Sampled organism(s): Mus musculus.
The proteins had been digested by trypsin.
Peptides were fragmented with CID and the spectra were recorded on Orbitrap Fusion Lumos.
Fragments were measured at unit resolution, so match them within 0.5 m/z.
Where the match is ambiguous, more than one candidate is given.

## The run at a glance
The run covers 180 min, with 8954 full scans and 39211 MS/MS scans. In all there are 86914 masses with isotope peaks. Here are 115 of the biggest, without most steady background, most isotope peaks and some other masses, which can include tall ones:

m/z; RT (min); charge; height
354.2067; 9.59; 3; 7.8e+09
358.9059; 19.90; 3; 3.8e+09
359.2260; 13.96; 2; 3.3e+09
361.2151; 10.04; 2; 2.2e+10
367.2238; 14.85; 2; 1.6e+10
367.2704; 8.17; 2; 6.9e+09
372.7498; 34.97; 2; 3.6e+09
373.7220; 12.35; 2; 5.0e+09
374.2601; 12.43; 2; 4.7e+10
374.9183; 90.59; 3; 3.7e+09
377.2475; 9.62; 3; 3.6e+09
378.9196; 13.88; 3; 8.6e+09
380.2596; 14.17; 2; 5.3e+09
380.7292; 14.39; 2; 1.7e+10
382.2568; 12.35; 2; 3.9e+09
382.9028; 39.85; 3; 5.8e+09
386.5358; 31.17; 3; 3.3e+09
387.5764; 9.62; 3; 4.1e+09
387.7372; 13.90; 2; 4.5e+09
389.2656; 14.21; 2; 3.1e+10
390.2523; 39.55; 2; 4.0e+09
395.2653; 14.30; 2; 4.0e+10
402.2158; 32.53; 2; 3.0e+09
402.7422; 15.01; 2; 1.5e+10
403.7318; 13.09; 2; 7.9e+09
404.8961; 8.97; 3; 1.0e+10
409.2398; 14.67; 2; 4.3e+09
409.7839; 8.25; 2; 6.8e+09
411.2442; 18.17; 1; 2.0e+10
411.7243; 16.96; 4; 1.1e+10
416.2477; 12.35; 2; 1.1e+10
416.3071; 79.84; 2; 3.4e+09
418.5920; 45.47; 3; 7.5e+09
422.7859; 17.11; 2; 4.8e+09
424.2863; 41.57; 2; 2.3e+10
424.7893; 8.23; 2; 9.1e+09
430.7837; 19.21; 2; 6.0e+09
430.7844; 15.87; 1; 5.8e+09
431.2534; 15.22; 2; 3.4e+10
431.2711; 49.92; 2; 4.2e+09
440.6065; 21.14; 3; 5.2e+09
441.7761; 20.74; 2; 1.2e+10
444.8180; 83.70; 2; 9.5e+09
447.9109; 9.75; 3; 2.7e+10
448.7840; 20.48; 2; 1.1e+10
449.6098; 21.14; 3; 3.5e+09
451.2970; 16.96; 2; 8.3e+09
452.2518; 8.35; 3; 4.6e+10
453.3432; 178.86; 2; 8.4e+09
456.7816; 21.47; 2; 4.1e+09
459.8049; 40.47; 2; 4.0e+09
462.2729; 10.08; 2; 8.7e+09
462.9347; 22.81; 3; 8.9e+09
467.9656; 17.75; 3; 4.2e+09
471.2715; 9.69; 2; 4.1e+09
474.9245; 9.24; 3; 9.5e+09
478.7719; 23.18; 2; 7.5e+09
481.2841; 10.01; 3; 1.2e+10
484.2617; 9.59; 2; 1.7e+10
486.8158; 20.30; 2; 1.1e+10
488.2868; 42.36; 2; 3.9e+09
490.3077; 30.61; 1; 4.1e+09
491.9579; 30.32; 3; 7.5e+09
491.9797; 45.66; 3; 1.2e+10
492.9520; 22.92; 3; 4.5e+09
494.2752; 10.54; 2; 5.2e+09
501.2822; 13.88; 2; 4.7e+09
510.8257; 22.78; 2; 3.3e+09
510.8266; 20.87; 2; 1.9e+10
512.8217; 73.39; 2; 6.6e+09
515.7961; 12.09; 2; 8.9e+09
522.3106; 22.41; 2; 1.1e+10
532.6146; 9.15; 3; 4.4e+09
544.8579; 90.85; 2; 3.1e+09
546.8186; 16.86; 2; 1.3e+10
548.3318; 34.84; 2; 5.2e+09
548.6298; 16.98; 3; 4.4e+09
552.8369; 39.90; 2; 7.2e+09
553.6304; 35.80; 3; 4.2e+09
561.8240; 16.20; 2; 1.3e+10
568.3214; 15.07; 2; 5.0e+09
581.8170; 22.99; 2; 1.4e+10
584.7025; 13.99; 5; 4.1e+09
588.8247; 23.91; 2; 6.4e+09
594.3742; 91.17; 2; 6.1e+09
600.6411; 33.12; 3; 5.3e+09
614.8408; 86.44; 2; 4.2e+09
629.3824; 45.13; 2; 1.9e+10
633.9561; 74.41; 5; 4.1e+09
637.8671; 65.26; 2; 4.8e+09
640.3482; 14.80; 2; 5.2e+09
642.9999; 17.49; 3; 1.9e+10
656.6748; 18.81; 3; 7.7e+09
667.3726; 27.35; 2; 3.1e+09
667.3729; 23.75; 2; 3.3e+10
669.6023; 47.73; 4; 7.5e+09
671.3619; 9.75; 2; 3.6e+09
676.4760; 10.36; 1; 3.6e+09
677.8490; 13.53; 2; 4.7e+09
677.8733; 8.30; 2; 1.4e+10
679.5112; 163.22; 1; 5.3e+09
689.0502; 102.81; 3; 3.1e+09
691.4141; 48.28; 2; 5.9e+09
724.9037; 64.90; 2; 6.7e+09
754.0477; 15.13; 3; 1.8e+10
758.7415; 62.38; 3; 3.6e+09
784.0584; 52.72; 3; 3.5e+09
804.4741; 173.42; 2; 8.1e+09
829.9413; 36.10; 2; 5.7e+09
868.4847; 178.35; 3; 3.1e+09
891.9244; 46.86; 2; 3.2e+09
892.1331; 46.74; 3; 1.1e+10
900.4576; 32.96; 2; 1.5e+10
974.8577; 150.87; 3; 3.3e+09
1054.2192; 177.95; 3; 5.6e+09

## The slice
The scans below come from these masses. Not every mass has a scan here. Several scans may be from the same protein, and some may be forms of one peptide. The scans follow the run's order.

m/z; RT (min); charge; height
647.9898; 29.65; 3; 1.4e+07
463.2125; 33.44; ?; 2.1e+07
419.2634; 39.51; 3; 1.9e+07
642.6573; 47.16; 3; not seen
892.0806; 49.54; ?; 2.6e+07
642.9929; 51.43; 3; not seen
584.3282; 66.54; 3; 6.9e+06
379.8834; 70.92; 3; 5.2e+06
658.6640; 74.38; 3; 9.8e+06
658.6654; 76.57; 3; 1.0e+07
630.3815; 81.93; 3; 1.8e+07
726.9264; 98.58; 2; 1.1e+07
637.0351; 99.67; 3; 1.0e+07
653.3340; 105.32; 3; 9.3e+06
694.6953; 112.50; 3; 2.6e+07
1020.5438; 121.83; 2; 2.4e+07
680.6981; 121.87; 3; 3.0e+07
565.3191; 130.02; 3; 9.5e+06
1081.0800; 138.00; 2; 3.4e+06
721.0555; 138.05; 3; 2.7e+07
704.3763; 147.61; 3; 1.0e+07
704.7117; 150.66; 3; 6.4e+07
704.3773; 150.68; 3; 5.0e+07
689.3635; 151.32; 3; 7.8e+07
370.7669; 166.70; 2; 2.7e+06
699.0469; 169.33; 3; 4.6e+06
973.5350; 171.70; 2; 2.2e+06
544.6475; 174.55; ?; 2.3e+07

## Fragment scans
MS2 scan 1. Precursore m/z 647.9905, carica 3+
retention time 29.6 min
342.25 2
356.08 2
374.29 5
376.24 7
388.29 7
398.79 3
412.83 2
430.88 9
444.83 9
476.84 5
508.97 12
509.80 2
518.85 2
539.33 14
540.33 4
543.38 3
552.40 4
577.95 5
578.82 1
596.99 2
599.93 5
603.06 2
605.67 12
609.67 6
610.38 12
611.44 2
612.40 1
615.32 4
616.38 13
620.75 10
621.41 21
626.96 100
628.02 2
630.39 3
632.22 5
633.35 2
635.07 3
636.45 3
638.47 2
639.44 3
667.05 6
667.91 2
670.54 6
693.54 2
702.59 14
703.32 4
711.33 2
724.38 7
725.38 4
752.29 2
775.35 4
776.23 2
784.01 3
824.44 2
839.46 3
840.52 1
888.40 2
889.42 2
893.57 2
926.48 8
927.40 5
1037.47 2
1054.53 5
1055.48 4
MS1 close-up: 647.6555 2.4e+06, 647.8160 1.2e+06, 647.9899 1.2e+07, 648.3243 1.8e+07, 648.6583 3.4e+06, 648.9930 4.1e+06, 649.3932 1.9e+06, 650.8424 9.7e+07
Likeliest peptide: [+229.1629]-NM[+15.9949]M[+15.9949]HIQSDNAYK[+229.1629]
Confidence: 0.99
From: Nebulin (Neb, A0A571BF58)
Interpreted peaks: 376.24 is y1; 444.83 is b5++; 508.97 is b6++; 539.33 is y2; 540.33 is y2 isotope; 552.40 is b7++; 610.38 is y3; 611.44 is y3 isotope; 702.59 is b10++; 724.38 is y4; 725.38 is y4 isotope; 775.35 is b4; 776.23 is b4 isotope; 784.01 is b11++; 839.46 is y5; 840.52 is y5 isotope; 888.40 is b5; 889.42 is b5 isotope; 926.48 is y6; 927.40 is y6 isotope; 1054.53 is y7; 1055.48 is y7 isotope

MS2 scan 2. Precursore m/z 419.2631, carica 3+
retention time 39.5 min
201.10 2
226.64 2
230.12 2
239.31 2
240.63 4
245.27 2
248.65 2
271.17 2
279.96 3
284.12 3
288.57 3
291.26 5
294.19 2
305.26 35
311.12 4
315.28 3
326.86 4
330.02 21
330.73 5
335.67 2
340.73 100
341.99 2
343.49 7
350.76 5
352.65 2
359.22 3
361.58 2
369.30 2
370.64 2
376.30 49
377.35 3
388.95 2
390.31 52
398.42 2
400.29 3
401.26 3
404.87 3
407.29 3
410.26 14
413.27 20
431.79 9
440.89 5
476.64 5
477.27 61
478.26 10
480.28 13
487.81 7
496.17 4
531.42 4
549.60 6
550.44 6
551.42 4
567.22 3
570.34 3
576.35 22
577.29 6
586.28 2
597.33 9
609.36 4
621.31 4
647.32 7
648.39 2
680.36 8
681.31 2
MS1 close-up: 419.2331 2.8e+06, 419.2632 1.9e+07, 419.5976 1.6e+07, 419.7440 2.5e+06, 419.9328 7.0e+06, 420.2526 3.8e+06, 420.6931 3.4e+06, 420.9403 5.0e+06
Likeliest peptide: [+229.1629]-IHEAVTK[+229.1629]
Confidence: 0.99
From: Aspartate aminotransferase, cytoplasmic (Got1, P05201)
Interpreted peaks: 305.26 is b3++ or y6+++; 340.73 is b4++; 376.30 is y1; 377.35 is y1 isotope; 390.31 is b5++; 413.27 is parent-H2O+++; 431.79 is b6-H2O++; 477.27 is y2; 478.26 is y2 isotope; 480.28 is b2; 576.35 is y3; 577.29 is y3 isotope; 609.36 is b3; 647.32 is y4; 648.39 is y4 isotope; 680.36 is b4; 681.31 is b4 isotope

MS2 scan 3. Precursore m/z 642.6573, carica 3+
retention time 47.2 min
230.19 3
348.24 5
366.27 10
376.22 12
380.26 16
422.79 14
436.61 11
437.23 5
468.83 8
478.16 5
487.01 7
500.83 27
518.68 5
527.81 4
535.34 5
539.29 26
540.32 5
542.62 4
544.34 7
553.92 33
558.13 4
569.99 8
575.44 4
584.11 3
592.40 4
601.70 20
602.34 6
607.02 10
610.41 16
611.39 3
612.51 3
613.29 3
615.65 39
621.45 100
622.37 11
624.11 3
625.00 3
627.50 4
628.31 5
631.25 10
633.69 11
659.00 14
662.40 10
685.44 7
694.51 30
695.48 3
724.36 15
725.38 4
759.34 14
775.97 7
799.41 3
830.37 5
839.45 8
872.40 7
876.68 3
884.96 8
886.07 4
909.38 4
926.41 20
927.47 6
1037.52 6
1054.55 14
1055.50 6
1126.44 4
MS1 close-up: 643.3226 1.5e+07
Relative to scan 1, this peptide measures about 16.00 Da lighter. The peaks in common include scan 1's y1, y2, y3, y4, y5, y6 and y7. Moved by the same mass, divided by the ion's charge: that scan's b4 to 759.34, b5 to 872.40, b5++ to 436.61, b6++ to 500.83, b7++ to 544.34.
Likeliest peptide: [+229.1629]-NM[+15.9949]MHIQSDNAYK[+229.1629]
Confidence: 0.65
Competing matches: [+229.1629]-NMM[+15.9949]HIQSDNAYK[+229.1629] (0.35)
Too few site-determining ions to place the modification firmly.
From: Nebulin (Neb, A0A571BF58)
Interpreted peaks (top candidate): 376.22 is y1; 380.26 is b4++; 436.61 is b5++; 500.83 is b6++; 527.81 is y7++; 539.29 is y2; 540.32 is y2 isotope; 544.34 is b7++; 592.40 is y3-H2O; 601.70 is b8++; 610.41 is y3; 611.39 is y3 isotope; 659.00 is b9++; 694.51 is b10++; 724.36 is y4; 725.38 is y4 isotope; 759.34 is b4; 775.97 is b11++; 839.45 is y5; 872.40 is b5; 926.41 is y6; 927.47 is y6 isotope; 1037.52 is y7-NH3; 1054.55 is y7; 1055.50 is y7 isotope

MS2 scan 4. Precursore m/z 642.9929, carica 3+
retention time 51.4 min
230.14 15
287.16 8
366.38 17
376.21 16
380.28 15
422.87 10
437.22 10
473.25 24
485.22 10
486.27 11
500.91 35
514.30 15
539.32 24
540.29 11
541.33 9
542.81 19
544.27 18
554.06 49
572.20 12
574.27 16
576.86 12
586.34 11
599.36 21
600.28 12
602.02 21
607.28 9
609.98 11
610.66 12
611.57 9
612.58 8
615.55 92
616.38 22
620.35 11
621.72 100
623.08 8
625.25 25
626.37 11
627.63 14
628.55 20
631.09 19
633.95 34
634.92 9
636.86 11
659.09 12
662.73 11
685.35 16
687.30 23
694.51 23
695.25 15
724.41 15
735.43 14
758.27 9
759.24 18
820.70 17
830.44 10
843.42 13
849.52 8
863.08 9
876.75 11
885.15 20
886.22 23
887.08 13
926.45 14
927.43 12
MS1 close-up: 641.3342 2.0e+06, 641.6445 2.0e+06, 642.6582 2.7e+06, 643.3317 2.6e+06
Likeliest peptide: [+229.1629]-NM[+15.9949]MHIQSDNAYK[+229.1629] with an M+1 precursor
Confidence: 0.60
Competing matches: [+229.1629]-NMM[+15.9949]HIQSDNAYK[+229.1629] with an M+1 precursor (0.40)
Too few site-determining ions to place the modification firmly.
From: Nebulin (Neb, A0A571BF58)
Interpreted peaks (top candidate): 376.21 is y1; 380.28 is b4++; 500.91 is b6++; 539.32 is y2; 540.29 is y2 isotope; 544.27 is b7++; 602.02 is b8++; 636.86 is parent-H2O+++; 659.09 is b9++; 694.51 is b10++; 724.41 is y4; 759.24 is b4; 926.45 is y6

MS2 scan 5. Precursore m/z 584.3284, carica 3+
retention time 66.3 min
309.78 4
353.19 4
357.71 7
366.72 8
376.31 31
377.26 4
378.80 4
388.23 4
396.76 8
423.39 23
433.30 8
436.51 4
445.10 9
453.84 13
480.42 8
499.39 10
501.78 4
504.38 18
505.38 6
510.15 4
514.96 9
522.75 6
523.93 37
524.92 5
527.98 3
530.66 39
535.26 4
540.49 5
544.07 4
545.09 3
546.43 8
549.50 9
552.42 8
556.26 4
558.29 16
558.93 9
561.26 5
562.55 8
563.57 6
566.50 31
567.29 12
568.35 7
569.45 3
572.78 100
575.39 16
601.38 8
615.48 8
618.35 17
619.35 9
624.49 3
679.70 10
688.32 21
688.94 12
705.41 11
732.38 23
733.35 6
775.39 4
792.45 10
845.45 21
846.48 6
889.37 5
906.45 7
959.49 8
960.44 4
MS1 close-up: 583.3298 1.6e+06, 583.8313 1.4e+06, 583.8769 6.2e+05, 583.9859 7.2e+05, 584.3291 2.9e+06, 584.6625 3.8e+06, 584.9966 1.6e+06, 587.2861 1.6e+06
Likeliest peptide: [+229.1629]-SSQSLLNSSNQK[+229.1629]
Confidence: 0.99
From: B cell antigen receptor (A2N1N1)
Interpreted peaks: 353.19 is y4++; 376.31 is y1; 377.26 is y1 isotope; 396.76 is y5++; 423.39 is b6++; 453.84 is y6++; 480.42 is b7++; 504.38 is y2; 505.38 is y2 isotope; 514.96 is b8-H2O++; 523.93 is b8++; 566.50 is y8++; 618.35 is y3; 688.32 is b11++ or y4-NH3; 705.41 is y4; 732.38 is b5; 733.35 is b5 isotope; 775.39 is y5-NH3; 792.45 is y5; 845.45 is b6; 846.48 is b6 isotope; 906.45 is y6; 959.49 is b7; 960.44 is b7 isotope

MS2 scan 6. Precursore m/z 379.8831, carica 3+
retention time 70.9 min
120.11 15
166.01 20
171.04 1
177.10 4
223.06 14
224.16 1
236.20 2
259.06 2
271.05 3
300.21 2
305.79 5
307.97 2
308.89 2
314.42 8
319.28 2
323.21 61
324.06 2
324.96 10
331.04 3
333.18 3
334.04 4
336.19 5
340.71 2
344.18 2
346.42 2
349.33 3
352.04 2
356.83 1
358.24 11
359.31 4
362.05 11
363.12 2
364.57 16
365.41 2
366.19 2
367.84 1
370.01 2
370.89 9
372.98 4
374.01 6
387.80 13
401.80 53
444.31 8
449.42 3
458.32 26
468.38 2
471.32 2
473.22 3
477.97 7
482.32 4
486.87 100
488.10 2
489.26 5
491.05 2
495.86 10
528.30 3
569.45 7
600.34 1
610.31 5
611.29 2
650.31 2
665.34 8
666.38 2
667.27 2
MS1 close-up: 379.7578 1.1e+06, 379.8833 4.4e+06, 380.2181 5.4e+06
Likeliest peptide: [+229.1629]-QLGHHIGF
Confidence: 0.99
From: Nebulin (Neb, A0A571BF58)
Interpreted peaks: 120.11 is immonium F; 166.01 is y1; 223.06 is y2; 324.96 is b7+++ or b4-NH3++; 333.18 is b4++; 336.19 is y3; 358.24 is b1; 401.80 is b5++; 458.32 is b6++; 473.22 is y4; 486.87 is b7++; 528.30 is b3; 610.31 is y5; 611.29 is y5 isotope; 665.34 is b4; 666.38 is b4 isotope

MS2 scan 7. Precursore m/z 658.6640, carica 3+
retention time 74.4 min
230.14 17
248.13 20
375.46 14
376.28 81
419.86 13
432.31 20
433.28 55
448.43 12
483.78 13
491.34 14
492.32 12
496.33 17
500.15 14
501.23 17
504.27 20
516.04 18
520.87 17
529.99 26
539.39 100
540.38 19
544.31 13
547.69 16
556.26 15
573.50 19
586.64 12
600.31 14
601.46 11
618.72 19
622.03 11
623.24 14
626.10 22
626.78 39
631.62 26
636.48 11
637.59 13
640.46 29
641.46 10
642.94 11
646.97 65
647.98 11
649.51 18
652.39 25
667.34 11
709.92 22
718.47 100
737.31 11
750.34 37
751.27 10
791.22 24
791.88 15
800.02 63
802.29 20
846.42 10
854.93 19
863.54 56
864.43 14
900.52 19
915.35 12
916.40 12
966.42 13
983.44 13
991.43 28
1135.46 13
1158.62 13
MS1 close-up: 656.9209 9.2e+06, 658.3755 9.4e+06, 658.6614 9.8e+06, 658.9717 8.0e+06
Likeliest peptide: [+229.1629]-NM[+15.9949]MQIQSDNQYK[+229.1629]
Confidence: 0.85
Competing matches: [+229.1629]-NMM[+15.9949]QIQSDNQYK[+229.1629] (0.10)
Too few site-determining ions to place the modification firmly.
From: Nebulin (Neb, A0A571BF58)
Interpreted peaks (top candidate): 376.28 is y1; 491.34 is b2; 496.33 is b6++; 539.39 is y2; 540.38 is y2 isotope; 556.26 is y7++; 667.34 is y3; 718.47 is b10++; 750.34 is b4; 751.27 is b4 isotope; 800.02 is b11++; 846.42 is b5-NH3; 863.54 is b5; 864.43 is b5 isotope; 983.44 is y6; 991.43 is b6

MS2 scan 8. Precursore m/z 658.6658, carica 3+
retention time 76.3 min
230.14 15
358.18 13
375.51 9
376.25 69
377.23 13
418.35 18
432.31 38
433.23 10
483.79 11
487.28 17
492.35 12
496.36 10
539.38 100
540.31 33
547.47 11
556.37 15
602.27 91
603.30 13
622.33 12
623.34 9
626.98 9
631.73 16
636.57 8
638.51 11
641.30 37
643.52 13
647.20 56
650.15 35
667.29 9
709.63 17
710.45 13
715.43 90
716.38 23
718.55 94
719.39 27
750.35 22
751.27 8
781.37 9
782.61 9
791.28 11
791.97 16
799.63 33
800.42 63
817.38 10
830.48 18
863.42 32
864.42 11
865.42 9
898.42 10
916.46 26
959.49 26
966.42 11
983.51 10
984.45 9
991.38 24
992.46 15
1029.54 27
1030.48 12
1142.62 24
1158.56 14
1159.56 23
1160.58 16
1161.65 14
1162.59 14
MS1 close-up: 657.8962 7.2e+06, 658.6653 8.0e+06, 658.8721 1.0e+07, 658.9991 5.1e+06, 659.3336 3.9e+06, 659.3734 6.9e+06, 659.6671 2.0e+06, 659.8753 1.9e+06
The same precursor as scan 7, but 2 min later. The peaks in common include scan 7's b6++, b10++, b11++, y1, y2, y3, y6 and y7++.
Likeliest peptide: [+229.1629]-NM[+15.9949]MQIQSDNQYK[+229.1629]
Confidence: 0.55
Competing matches: [+229.1629]-NMM[+15.9949]QIQSDNQYK[+229.1629] (0.45)
Too few site-determining ions to place the modification firmly.
From: Nebulin (Neb, A0A571BF58)
Interpreted peaks (top candidate): 376.25 is y1; 377.23 is y1 isotope; 432.31 is b5++; 487.28 is b6-H2O++; 492.35 is y6++; 496.36 is b6++; 539.38 is y2; 540.31 is y2 isotope; 556.37 is y7++; 622.33 is b3; 667.29 is y3; 718.55 is b10++; 750.35 is b4; 751.27 is b4 isotope; 781.37 is y4; 799.63 is b11++; 863.42 is b5; 864.42 is b5 isotope; 966.42 is y6-NH3; 983.51 is y6

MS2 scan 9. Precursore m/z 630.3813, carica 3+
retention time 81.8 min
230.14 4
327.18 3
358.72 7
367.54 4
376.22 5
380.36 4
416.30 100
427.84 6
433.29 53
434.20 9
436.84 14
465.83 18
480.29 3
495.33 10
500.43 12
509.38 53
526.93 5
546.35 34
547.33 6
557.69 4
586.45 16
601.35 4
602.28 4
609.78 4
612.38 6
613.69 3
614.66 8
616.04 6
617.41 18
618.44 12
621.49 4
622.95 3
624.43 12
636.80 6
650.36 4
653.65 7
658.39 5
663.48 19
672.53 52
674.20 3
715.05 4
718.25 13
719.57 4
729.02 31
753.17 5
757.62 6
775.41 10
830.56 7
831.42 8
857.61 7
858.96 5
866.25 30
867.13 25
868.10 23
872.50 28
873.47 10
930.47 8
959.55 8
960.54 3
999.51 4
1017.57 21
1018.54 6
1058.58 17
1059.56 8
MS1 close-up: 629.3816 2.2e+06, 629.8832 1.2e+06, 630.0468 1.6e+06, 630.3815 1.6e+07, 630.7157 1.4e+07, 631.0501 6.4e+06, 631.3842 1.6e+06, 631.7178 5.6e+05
Likeliest peptide: [+229.1629]-K[+229.1629]EDVSPGTAIGK[+229.1629]
Confidence: 0.99
From: Nebulin (Neb, A0A571BF58)
Interpreted peaks: 358.72 is b2++; 376.22 is y1; 416.30 is b3++; 433.29 is y2; 434.20 is y2 isotope; 436.84 is y7++; 465.83 is b4++; 480.29 is y8++; 500.43 is b5-H2O++; 509.38 is b5++; 546.35 is y3; 547.33 is y3 isotope; 586.45 is b7++; 617.41 is y4; 624.43 is parent-H2O+++; 636.80 is b8++; 663.48 is b9-H2O++; 672.53 is b9++; 729.02 is b10++; 775.41 is y6; 831.42 is b3; 872.50 is y7; 873.47 is y7 isotope; 930.47 is b4; 959.55 is y8; 960.54 is y8 isotope; 999.51 is b5-H2O; 1017.57 is b5; 1018.54 is b5 isotope; 1058.58 is y9; 1059.56 is y9 isotope

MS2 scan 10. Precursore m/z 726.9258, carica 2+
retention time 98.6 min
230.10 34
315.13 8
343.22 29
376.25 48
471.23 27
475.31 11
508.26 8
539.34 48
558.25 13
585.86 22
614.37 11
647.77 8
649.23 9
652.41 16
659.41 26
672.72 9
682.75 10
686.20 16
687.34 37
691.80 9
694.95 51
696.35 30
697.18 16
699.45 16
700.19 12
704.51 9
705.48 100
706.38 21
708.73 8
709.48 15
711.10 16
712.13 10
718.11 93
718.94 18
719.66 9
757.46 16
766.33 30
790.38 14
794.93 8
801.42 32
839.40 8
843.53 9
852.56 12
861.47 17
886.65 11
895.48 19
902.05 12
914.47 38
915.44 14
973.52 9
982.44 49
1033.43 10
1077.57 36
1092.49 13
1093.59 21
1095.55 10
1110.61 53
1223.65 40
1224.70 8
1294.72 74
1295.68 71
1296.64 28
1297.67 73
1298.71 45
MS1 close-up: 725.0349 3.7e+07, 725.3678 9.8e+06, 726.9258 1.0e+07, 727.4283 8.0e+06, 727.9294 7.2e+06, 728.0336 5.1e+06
Likeliest peptide: [+229.1629]-LQSENLYK[+229.1629]
Confidence: 0.99
From: Nebulin (Neb, A0A571BF58)
Interpreted peaks: 315.13 is a1; 343.22 is b1; 376.25 is y1; 471.23 is b2; 539.34 is y2; 558.25 is b3; 652.41 is y3; 659.41 is a4; 687.34 is b4; 718.11 is parent-H2O++; 766.33 is y4; 801.42 is b5; 895.48 is y5; 914.47 is b6; 915.44 is b6 isotope; 982.44 is y6; 1077.57 is b7; 1093.59 is y7-NH3; 1110.61 is y7

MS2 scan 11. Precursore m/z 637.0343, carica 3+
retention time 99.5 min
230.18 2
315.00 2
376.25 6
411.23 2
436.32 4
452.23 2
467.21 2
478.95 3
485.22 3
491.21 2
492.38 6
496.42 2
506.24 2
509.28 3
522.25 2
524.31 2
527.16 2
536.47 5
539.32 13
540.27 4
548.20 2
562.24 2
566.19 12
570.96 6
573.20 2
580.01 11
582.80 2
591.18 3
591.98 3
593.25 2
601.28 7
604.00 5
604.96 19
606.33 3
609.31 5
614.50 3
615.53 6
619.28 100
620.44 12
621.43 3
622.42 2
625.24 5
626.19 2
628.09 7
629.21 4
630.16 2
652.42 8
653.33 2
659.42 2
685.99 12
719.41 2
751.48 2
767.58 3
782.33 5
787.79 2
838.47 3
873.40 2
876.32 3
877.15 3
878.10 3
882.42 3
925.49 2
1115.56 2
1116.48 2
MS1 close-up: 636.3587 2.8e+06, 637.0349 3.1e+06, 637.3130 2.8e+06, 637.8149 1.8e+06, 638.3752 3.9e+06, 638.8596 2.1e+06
Likeliest peptide: [+229.1629]-RNQENISSVLYK[+229.1629]
Confidence: 0.99
From: Nebulin (Neb, A0A571BF58)
Interpreted peaks: 522.25 is y2-NH3; 536.47 is b7++; 539.32 is y2; 540.27 is y2 isotope; 580.01 is b8++; 652.42 is y3; 653.33 is y3 isotope; 685.99 is b10++; 751.48 is y4; 767.58 is b11++; 838.47 is y5; 925.49 is y6

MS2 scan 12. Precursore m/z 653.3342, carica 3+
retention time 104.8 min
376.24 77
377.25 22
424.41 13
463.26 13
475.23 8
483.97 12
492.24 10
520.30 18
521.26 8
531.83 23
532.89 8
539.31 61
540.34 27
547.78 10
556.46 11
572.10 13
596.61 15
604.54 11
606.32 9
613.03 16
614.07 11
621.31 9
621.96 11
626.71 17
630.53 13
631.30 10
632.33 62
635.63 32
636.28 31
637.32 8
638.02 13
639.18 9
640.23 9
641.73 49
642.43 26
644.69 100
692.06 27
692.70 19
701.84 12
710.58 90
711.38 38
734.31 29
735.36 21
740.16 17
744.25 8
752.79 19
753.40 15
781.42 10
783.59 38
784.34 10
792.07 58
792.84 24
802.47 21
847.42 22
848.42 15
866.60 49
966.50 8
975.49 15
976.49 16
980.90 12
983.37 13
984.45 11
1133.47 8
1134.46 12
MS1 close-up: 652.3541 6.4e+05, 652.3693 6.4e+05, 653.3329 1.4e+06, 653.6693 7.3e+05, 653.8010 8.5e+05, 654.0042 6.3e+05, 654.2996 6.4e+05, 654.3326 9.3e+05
Against scan 7, the neutral mass is about 15.99 Da lighter. Recurring here: scan 7's y1, y2, y6 and y7++. Shifted by that mass, divided by the ion's charge: scan 7's b2 to 475.23, b4 to 734.31, b5 to 847.42, b6 to 975.49, b10++ to 710.58.
Likeliest peptide: [+229.1629]-NMMQIQSDNQYK[+229.1629]
Confidence: 0.99
From: Nebulin (Neb, A0A571BF58)
Interpreted peaks: 376.24 is y1; 377.25 is y1 isotope; 475.23 is b2; 492.24 is y6++; 531.83 is b7++; 539.31 is y2; 540.34 is y2 isotope; 556.46 is y7++; 606.32 is b3; 613.03 is y8++; 710.58 is b10++; 734.31 is b4; 781.42 is y4; 792.07 is b11++; 847.42 is b5; 848.42 is b5 isotope; 966.50 is y6-NH3; 975.49 is b6; 983.37 is y6

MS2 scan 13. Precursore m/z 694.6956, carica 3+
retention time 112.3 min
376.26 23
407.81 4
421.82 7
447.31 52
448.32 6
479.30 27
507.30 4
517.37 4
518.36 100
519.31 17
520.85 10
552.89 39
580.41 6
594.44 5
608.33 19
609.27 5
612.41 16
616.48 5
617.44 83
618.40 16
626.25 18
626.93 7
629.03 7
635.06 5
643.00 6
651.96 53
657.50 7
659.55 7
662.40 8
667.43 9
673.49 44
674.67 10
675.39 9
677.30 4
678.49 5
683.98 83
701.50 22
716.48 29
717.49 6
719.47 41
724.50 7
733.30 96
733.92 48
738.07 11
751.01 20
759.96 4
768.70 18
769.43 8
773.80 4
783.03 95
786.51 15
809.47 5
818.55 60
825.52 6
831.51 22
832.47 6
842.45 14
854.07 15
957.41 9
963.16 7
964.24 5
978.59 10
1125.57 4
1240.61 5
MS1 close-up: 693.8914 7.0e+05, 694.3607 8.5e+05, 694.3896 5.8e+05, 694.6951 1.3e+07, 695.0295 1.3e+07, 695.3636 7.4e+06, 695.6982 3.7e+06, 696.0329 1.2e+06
Likeliest peptide: [+229.1629]-YNTPHDM[+15.9949]FDVVAAK[+229.1629]
Confidence: 0.99
From: Nebulin (Neb, A0A571BF58)
Interpreted peaks: 376.26 is y1; 421.82 is b5++; 447.31 is y2; 448.32 is y2 isotope; 479.30 is a2 or b6++; 507.30 is b2; 518.36 is y3; 519.31 is y3 isotope; 552.89 is b7++; 580.41 is a3; 608.33 is b3; 609.27 is b3 isotope; 617.44 is y4; 618.40 is y4 isotope; 626.25 is b8++; 683.98 is b9++; 716.48 is y5; 717.49 is y5 isotope; 733.30 is b10++; 738.07 is y11++; 783.03 is b11++; 809.47 is b12-H2O++; 818.55 is b12++; 831.51 is y6; 832.47 is y6 isotope; 842.45 is b5; 854.07 is b13++; 957.41 is b6; 978.59 is y7; 1125.57 is y8; 1240.61 is y9

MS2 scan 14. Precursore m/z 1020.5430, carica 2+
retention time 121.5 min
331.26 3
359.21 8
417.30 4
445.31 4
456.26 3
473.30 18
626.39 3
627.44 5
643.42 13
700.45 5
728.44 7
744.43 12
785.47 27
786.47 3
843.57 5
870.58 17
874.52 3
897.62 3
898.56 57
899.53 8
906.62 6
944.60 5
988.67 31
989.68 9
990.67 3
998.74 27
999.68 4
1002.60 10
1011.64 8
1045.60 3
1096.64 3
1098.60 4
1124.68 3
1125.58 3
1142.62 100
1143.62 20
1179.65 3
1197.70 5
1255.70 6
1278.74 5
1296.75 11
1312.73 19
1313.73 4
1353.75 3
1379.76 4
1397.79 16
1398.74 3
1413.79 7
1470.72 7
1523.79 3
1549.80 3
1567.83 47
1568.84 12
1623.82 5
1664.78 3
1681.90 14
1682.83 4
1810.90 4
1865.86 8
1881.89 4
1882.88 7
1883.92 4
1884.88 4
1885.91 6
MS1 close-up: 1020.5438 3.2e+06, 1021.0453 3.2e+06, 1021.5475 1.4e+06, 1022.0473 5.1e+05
Likeliest peptide: [+229.1629]-ENPGTGIPTTVTPEIER
Confidence: 0.99
From: Nebulin (Neb, A0A571BF58)
Interpreted peaks: 331.26 is a1; 359.21 is b1; 417.30 is y3; 445.31 is a2; 456.26 is b2-NH3; 473.30 is b2; 626.39 is y5-NH3; 627.44 is b4; 643.42 is y5; 700.45 is a5; 728.44 is b5; 744.43 is y6; 785.47 is b6; 786.47 is b6 isotope; 843.57 is y7; 870.58 is a7; 898.56 is b7; 899.53 is b7 isotope; 944.60 is y8; 1011.64 is parent-H2O++; 1045.60 is y9; 1096.64 is b9; 1124.68 is y10-H2O; 1142.62 is y10; 1143.62 is y10 isotope; 1179.65 is b10-H2O; 1197.70 is b10; 1255.70 is y11; 1278.74 is b11-H2O; 1296.75 is b11; 1312.73 is y12; 1313.73 is y12 isotope; 1379.76 is b12-H2O; 1397.79 is b12; 1398.74 is b12 isotope; 1413.79 is y13; 1470.72 is y14; 1549.80 is y15-H2O; 1567.83 is y15; 1568.84 is y15 isotope; 1623.82 is b14; 1681.90 is y16; 1682.83 is y16 isotope; 1865.86 is b16

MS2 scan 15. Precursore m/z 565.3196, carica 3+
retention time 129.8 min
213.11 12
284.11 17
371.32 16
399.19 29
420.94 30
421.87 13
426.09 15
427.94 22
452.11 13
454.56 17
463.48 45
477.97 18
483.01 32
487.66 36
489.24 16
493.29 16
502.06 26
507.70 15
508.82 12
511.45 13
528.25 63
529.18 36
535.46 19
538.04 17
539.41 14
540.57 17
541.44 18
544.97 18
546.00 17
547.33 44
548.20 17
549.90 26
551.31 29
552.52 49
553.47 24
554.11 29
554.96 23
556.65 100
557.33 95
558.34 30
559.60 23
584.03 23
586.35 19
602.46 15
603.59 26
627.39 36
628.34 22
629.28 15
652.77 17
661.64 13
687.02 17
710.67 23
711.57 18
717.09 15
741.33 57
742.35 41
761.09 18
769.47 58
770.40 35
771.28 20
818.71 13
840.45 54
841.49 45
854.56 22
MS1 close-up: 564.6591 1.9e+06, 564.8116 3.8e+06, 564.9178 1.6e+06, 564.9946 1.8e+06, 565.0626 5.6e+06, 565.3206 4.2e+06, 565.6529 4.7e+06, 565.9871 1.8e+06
Likeliest peptide: [+229.1629]-TLLPDALNVEHSR
Confidence: 0.99
From: Nebulin (Neb, A0A571BF58)
Interpreted peaks: 371.32 is y6++; 399.19 is y3; 420.94 is b6++; 427.94 is y7++; 463.48 is y8++; 528.25 is y4; 557.33 is b3; 558.34 is b3 isotope; 559.60 is parent-H2O+++; 584.03 is b9++; 627.39 is y5; 717.09 is b11++; 741.33 is y6; 769.47 is b5; 770.40 is b5 isotope; 840.45 is b6

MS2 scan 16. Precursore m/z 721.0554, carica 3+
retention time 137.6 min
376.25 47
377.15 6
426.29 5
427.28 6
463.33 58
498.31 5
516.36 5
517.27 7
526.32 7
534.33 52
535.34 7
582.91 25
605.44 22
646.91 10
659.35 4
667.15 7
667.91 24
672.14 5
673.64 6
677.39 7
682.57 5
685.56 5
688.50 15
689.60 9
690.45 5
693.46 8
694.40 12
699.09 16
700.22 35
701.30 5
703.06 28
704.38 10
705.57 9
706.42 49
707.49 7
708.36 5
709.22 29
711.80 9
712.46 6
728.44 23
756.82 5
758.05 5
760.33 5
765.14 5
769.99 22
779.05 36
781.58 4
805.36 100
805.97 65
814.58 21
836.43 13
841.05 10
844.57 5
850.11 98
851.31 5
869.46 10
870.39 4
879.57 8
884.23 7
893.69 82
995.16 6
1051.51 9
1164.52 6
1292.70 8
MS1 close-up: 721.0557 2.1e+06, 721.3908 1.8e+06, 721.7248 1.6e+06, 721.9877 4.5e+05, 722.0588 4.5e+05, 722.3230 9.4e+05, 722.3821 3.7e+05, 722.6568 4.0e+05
Likeliest peptide: [+229.1629]-SYDLQSQLQYTAASK[+229.1629]
Confidence: 0.99
From: Nebulin (Neb, A0A571BF58)
Interpreted peaks: 376.25 is y1; 377.15 is y1 isotope; 463.33 is y2; 516.36 is y3-H2O; 526.32 is b7++; 534.33 is y3; 535.34 is y3 isotope; 582.91 is b8++; 605.44 is y4; 646.91 is b9++; 688.50 is y5-H2O; 706.42 is y5; 707.49 is y5 isotope; 728.44 is b10++; 769.99 is b11-H2O++; 779.05 is b11++; 805.36 is b12-H2O++; 814.58 is b12++; 836.43 is b5; 841.05 is b13-H2O++; 850.11 is b13++; 869.46 is y6; 870.39 is y6 isotope; 893.69 is b14++; 1051.51 is b7; 1164.52 is b8; 1292.70 is b9

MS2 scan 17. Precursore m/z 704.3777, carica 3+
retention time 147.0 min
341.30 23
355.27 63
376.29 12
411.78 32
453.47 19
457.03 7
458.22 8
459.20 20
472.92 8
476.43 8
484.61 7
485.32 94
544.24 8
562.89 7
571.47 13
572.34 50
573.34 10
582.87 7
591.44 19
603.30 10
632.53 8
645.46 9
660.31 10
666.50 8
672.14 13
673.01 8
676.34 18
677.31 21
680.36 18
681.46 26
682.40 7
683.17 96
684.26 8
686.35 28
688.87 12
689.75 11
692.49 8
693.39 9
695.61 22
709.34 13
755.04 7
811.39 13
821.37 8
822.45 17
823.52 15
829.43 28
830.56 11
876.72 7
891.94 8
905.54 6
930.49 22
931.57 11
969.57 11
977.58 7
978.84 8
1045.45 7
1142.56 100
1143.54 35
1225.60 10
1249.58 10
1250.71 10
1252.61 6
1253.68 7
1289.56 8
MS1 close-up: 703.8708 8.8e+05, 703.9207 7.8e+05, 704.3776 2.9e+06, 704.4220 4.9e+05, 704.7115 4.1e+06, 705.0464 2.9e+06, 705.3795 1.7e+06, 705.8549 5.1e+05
Likeliest peptide: [+229.1629]-TQIHIM[+15.9949]PDTPEIMLAR
Confidence: 0.99
From: Nebulin (Neb, A0A571BF58)
Interpreted peaks: 341.30 is y3-H2O; 355.27 is b4++; 411.78 is b5++; 459.20 is b2; 485.32 is b6++; 562.89 is y10-H2O++; 572.34 is b3; 573.34 is b3 isotope; 591.44 is b8++; 603.30 is y5; 645.46 is y11++; 681.46 is b10-H2O++ or a4; 709.34 is b4; 755.04 is b11++; 811.39 is b12++ or y7-H2O; 822.45 is b5; 829.43 is y7; 830.56 is y7 isotope; 930.49 is y8; 931.57 is y8 isotope; 1045.45 is y9; 1142.56 is y10; 1143.54 is y10 isotope; 1289.56 is y11

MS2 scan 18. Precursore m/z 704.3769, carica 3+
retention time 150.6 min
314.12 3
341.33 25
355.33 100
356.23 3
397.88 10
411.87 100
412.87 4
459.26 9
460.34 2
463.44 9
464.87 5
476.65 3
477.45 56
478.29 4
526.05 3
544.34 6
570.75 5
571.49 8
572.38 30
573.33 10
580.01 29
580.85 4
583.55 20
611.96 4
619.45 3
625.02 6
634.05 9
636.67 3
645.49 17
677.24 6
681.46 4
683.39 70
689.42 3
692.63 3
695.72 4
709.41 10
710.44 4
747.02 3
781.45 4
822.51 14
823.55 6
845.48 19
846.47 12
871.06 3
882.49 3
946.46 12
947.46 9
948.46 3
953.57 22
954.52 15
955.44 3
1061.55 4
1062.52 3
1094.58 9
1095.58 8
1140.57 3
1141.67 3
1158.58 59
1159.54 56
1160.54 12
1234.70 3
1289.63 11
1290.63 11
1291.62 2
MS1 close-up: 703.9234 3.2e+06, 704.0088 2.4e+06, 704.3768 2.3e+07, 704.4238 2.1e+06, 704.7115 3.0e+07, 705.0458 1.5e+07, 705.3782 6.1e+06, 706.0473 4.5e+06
The same precursor as scan 17, but 4 min later. A modification may sit on another residue here, which would move the fragments between the two sites. Shared peaks include that scan's b2, b3, b4, b4++, b5, b5++, y11 and y11++.
Likeliest peptide: [+229.1629]-TQIHIMPDTPEIM[+15.9949]LAR
Confidence: 0.99
From: Nebulin (Neb, A0A571BF58)
Interpreted peaks: 341.33 is y3-H2O; 355.33 is b4++; 411.87 is b5++; 459.26 is b2; 460.34 is b2 isotope; 477.45 is b6++; 544.34 is a3; 570.75 is y10-H2O++; 572.38 is b3; 573.33 is b3 isotope; 580.01 is y10++; 583.55 is b8++; 619.45 is y5; 634.05 is b9++; 645.49 is y11++; 681.46 is a4; 709.41 is b4; 710.44 is b4 isotope; 747.02 is b11++; 822.51 is b5; 823.55 is b5 isotope; 845.48 is y7; 846.47 is y7 isotope; 946.46 is y8; 947.46 is y8 isotope; 953.57 is b6; 954.52 is b6 isotope; 1061.55 is y9; 1062.52 is y9 isotope; 1140.57 is y10-H2O; 1141.67 is y10-H2O isotope; 1158.58 is y10; 1289.63 is y11; 1290.63 is y11 isotope

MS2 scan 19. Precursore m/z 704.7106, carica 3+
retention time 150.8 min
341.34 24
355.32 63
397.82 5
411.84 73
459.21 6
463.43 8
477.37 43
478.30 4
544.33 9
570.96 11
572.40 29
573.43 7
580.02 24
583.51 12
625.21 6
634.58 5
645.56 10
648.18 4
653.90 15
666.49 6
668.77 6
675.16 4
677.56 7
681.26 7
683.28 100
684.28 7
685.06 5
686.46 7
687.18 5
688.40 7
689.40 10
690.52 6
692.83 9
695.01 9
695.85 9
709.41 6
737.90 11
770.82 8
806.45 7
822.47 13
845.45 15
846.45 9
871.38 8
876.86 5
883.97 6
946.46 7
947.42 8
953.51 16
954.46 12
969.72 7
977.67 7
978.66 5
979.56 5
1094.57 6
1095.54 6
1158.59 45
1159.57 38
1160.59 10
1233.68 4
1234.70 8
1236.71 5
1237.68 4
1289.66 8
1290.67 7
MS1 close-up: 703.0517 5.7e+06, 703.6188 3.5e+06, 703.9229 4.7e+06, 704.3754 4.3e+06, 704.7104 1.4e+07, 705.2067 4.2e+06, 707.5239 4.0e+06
Likeliest peptide: [+229.1629]-TQIHIMPDTPEIM[+15.9949]LAR with an M+1 precursor
Confidence: 0.65
Competing matches: [+229.1629]-TQIHIMPDTP[+15.9949]EIMLAR with an M+1 precursor (0.35)
Too few site-determining ions to place the modification firmly.
From: Nebulin (Neb, A0A571BF58)
Interpreted peaks (top candidate): 355.32 is b4++; 411.84 is b5++; 459.21 is b2; 477.37 is b6++; 544.33 is a3; 570.96 is y10-H2O++; 572.40 is b3; 573.43 is b3 isotope; 580.02 is y10++; 583.51 is b8++; 645.56 is y11++; 692.83 is y12-H2O++; 709.41 is b4; 737.90 is b11-H2O++; 770.82 is y13++; 822.47 is b5; 845.45 is y7; 846.45 is y7 isotope; 876.86 is b13++; 946.46 is y8; 953.51 is b6; 954.46 is b6 isotope; 1158.59 is y10; 1159.57 is y10 isotope; 1289.66 is y11; 1290.67 is y11 isotope

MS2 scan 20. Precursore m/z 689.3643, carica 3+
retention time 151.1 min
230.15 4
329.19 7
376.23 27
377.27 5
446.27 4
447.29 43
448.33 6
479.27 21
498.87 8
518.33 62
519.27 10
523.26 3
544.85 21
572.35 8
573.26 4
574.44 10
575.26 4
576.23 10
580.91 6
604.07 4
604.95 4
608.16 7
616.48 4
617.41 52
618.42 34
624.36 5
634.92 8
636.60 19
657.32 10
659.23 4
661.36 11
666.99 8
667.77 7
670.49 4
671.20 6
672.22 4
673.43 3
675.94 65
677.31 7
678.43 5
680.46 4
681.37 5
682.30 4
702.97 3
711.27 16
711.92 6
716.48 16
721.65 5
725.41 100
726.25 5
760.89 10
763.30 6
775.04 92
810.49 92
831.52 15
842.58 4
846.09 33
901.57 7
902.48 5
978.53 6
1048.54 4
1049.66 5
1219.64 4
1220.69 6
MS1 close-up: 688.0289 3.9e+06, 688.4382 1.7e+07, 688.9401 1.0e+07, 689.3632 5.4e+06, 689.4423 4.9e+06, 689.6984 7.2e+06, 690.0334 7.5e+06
Compared with scan 13, this peptide measures about 15.99 Da lighter. Shared peaks include that scan's y1, y2, y3, y4, y5, y6 and y7. Shifted by that mass, divided by the ion's charge: scan 13's b7++ to 544.85, b9++ to 675.94, b10++ to 725.41, b11++ to 775.04, b12++ to 810.49.
Likeliest peptide: [+229.1629]-YNTPHDMFDVVAAK[+229.1629]
Confidence: 0.99
From: Nebulin (Neb, A0A571BF58)
Interpreted peaks: 376.23 is y1; 377.27 is y1 isotope; 447.29 is y2; 448.33 is y2 isotope; 479.27 is a2 or b6++; 518.33 is y3; 519.27 is y3 isotope; 544.85 is b7++; 617.41 is y4; 675.94 is b9++; 681.37 is y10++; 716.48 is y5; 725.41 is b10++; 775.04 is b11++; 810.49 is b12++; 831.52 is y6; 846.09 is b13++; 978.53 is y7

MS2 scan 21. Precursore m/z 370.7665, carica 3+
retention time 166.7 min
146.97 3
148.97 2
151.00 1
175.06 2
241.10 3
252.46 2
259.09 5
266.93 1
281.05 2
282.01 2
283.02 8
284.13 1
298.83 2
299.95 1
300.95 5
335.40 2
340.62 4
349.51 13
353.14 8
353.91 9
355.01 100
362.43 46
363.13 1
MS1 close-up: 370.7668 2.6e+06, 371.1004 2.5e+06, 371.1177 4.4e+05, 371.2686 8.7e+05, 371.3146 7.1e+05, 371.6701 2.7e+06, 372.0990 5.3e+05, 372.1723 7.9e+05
Likeliest peptide: no reliable match

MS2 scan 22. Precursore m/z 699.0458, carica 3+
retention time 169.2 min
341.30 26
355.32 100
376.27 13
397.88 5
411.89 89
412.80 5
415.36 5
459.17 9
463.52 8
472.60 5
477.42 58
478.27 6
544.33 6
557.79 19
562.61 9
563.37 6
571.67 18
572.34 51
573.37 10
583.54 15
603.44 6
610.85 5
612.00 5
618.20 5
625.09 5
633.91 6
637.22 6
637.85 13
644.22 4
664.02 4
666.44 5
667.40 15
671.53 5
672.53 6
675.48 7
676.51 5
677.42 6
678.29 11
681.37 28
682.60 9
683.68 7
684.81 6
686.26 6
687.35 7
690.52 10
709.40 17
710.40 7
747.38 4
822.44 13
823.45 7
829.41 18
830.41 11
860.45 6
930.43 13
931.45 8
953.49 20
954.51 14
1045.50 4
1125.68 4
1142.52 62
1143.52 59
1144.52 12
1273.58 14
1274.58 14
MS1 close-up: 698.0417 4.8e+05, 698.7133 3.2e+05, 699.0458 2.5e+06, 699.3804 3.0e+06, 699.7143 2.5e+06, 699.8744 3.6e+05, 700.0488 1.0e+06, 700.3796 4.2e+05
Against scan 18, this peptide measures about 15.99 Da lighter. Recurring here: that scan's b4, b4++, b5, b5++, b6, b6++, b8++ and b9++. Moved by the same mass: that scan's y5 to 603.44, y7 to 829.41, y8 to 930.43, y9 to 1045.50, y10 to 1142.52.
Likeliest peptide: [+229.1629]-TQIHIMPDTPEIMLAR
Confidence: 0.99
From: Nebulin (Neb, A0A571BF58)
Interpreted peaks: 355.32 is b4++; 411.89 is b5++; 415.36 is y7++; 459.17 is b2; 477.42 is b6++; 544.33 is a3; 571.67 is y10++; 572.34 is b3; 573.37 is b3 isotope; 583.54 is b8++; 603.44 is y5; 633.91 is b9++; 637.22 is y11++; 681.37 is a4; 709.40 is b4; 710.40 is b4 isotope; 822.44 is b5; 823.45 is b5 isotope; 829.41 is y7; 830.41 is y7 isotope; 930.43 is y8; 931.45 is y8 isotope; 953.49 is b6; 954.51 is b6 isotope; 1045.50 is y9; 1142.52 is y10; 1273.58 is y11; 1274.58 is y11 isotope

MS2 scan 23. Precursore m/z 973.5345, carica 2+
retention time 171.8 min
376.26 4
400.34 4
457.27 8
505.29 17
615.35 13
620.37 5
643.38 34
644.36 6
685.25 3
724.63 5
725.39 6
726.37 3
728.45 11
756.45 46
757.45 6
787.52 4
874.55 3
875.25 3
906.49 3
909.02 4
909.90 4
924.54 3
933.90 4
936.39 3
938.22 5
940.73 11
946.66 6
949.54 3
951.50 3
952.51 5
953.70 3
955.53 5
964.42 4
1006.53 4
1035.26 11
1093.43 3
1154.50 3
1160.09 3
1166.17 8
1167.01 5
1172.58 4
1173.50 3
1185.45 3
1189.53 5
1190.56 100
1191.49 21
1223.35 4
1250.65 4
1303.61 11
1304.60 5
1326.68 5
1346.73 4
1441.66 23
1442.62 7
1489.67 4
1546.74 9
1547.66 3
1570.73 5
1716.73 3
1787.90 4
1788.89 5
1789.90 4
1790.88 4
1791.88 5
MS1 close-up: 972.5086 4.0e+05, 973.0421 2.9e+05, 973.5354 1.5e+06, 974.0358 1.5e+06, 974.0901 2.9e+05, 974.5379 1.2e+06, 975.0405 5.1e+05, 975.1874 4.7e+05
Likeliest peptide: [+229.1629]-GIGWIPSGSLEDEK[+229.1629]
Confidence: 0.99
From: Nebulin (Neb, A0A571BF58)
Interpreted peaks: 376.26 is y1; 400.34 is b2; 457.27 is b3; 505.29 is y2; 615.35 is a4; 620.37 is y3; 643.38 is b4; 644.36 is b4 isotope; 728.45 is a5; 756.45 is b5; 757.45 is b5 isotope; 949.54 is y6; 1006.53 is y7; 1093.43 is y8; 1172.58 is y9-H2O; 1190.56 is y9; 1191.49 is y9 isotope; 1303.61 is y10; 1304.60 is y10 isotope; 1326.68 is b11; 1441.66 is b12; 1442.62 is b12 isotope; 1489.67 is y11; 1546.74 is y12; 1547.66 is y12 isotope; 1570.73 is b13

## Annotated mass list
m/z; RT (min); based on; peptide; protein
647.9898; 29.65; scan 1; [+229.1629]-NM[+15.9949]M[+15.9949]HIQSDNAYK[+229.1629]; Neb
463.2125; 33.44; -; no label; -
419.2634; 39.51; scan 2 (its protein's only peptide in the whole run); [+229.1629]-IHEAVTK[+229.1629]; Got1 (rests on one peptide)
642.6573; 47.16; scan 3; [+229.1629]-NM[+15.9949]MHIQSDNAYK[+229.1629] (site uncertain); Neb
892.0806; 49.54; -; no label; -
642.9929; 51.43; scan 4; [+229.1629]-NM[+15.9949]MHIQSDNAYK[+229.1629] with an M+1 precursor (site uncertain); Neb
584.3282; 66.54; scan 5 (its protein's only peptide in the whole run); [+229.1629]-SSQSLLNSSNQK[+229.1629]; B cell antigen receptor (A2N1N1) (rests on one peptide)
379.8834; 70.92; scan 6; [+229.1629]-QLGHHIGF; Neb
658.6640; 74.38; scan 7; [+229.1629]-NM[+15.9949]MQIQSDNQYK[+229.1629] (site uncertain); Neb
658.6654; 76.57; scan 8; [+229.1629]-NM[+15.9949]MQIQSDNQYK[+229.1629] (site uncertain); Neb
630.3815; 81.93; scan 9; [+229.1629]-K[+229.1629]EDVSPGTAIGK[+229.1629]; Neb
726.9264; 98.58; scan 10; [+229.1629]-LQSENLYK[+229.1629]; Neb
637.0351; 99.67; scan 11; [+229.1629]-RNQENISSVLYK[+229.1629]; Neb
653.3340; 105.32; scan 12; [+229.1629]-NMMQIQSDNQYK[+229.1629]; Neb
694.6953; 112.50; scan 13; [+229.1629]-YNTPHDM[+15.9949]FDVVAAK[+229.1629]; Neb
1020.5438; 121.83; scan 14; [+229.1629]-ENPGTGIPTTVTPEIER; Neb
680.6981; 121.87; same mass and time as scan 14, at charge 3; [+229.1629]-ENPGTGIPTTVTPEIER; Neb
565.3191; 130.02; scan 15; [+229.1629]-TLLPDALNVEHSR; Neb
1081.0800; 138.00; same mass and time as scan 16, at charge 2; [+229.1629]-SYDLQSQLQYTAASK[+229.1629]; Neb
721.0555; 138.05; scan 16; [+229.1629]-SYDLQSQLQYTAASK[+229.1629]; Neb
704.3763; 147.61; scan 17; [+229.1629]-TQIHIM[+15.9949]PDTPEIMLAR; Neb
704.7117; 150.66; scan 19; [+229.1629]-TQIHIMPDTPEIM[+15.9949]LAR with an M+1 precursor (site uncertain); Neb
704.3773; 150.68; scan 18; [+229.1629]-TQIHIMPDTPEIM[+15.9949]LAR; Neb
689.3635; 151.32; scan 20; [+229.1629]-YNTPHDMFDVVAAK[+229.1629]; Neb
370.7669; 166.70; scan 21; no label; -
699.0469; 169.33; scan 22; [+229.1629]-TQIHIMPDTPEIMLAR; Neb
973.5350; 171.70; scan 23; [+229.1629]-GIGWIPSGSLEDEK[+229.1629]; Neb
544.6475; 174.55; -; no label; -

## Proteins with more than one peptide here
- Scans 1, 3, 4, 6, 7, 8, 9, 10, 11, 12, 13, 14, 15, 16, 17, 18, 19, 20, 22 and 23: 12 peptides of Nebulin (Neb, A0A571BF58). These scans cover residues 1132-1145, 1177-1188, 1652-1664, 1909-1920, 2310-2317, 2659-2672, 2970-2985, 5349-5363, 5668-5675, 6914-6925, 6977-6993 and 7182-7193 of its 7523 residues.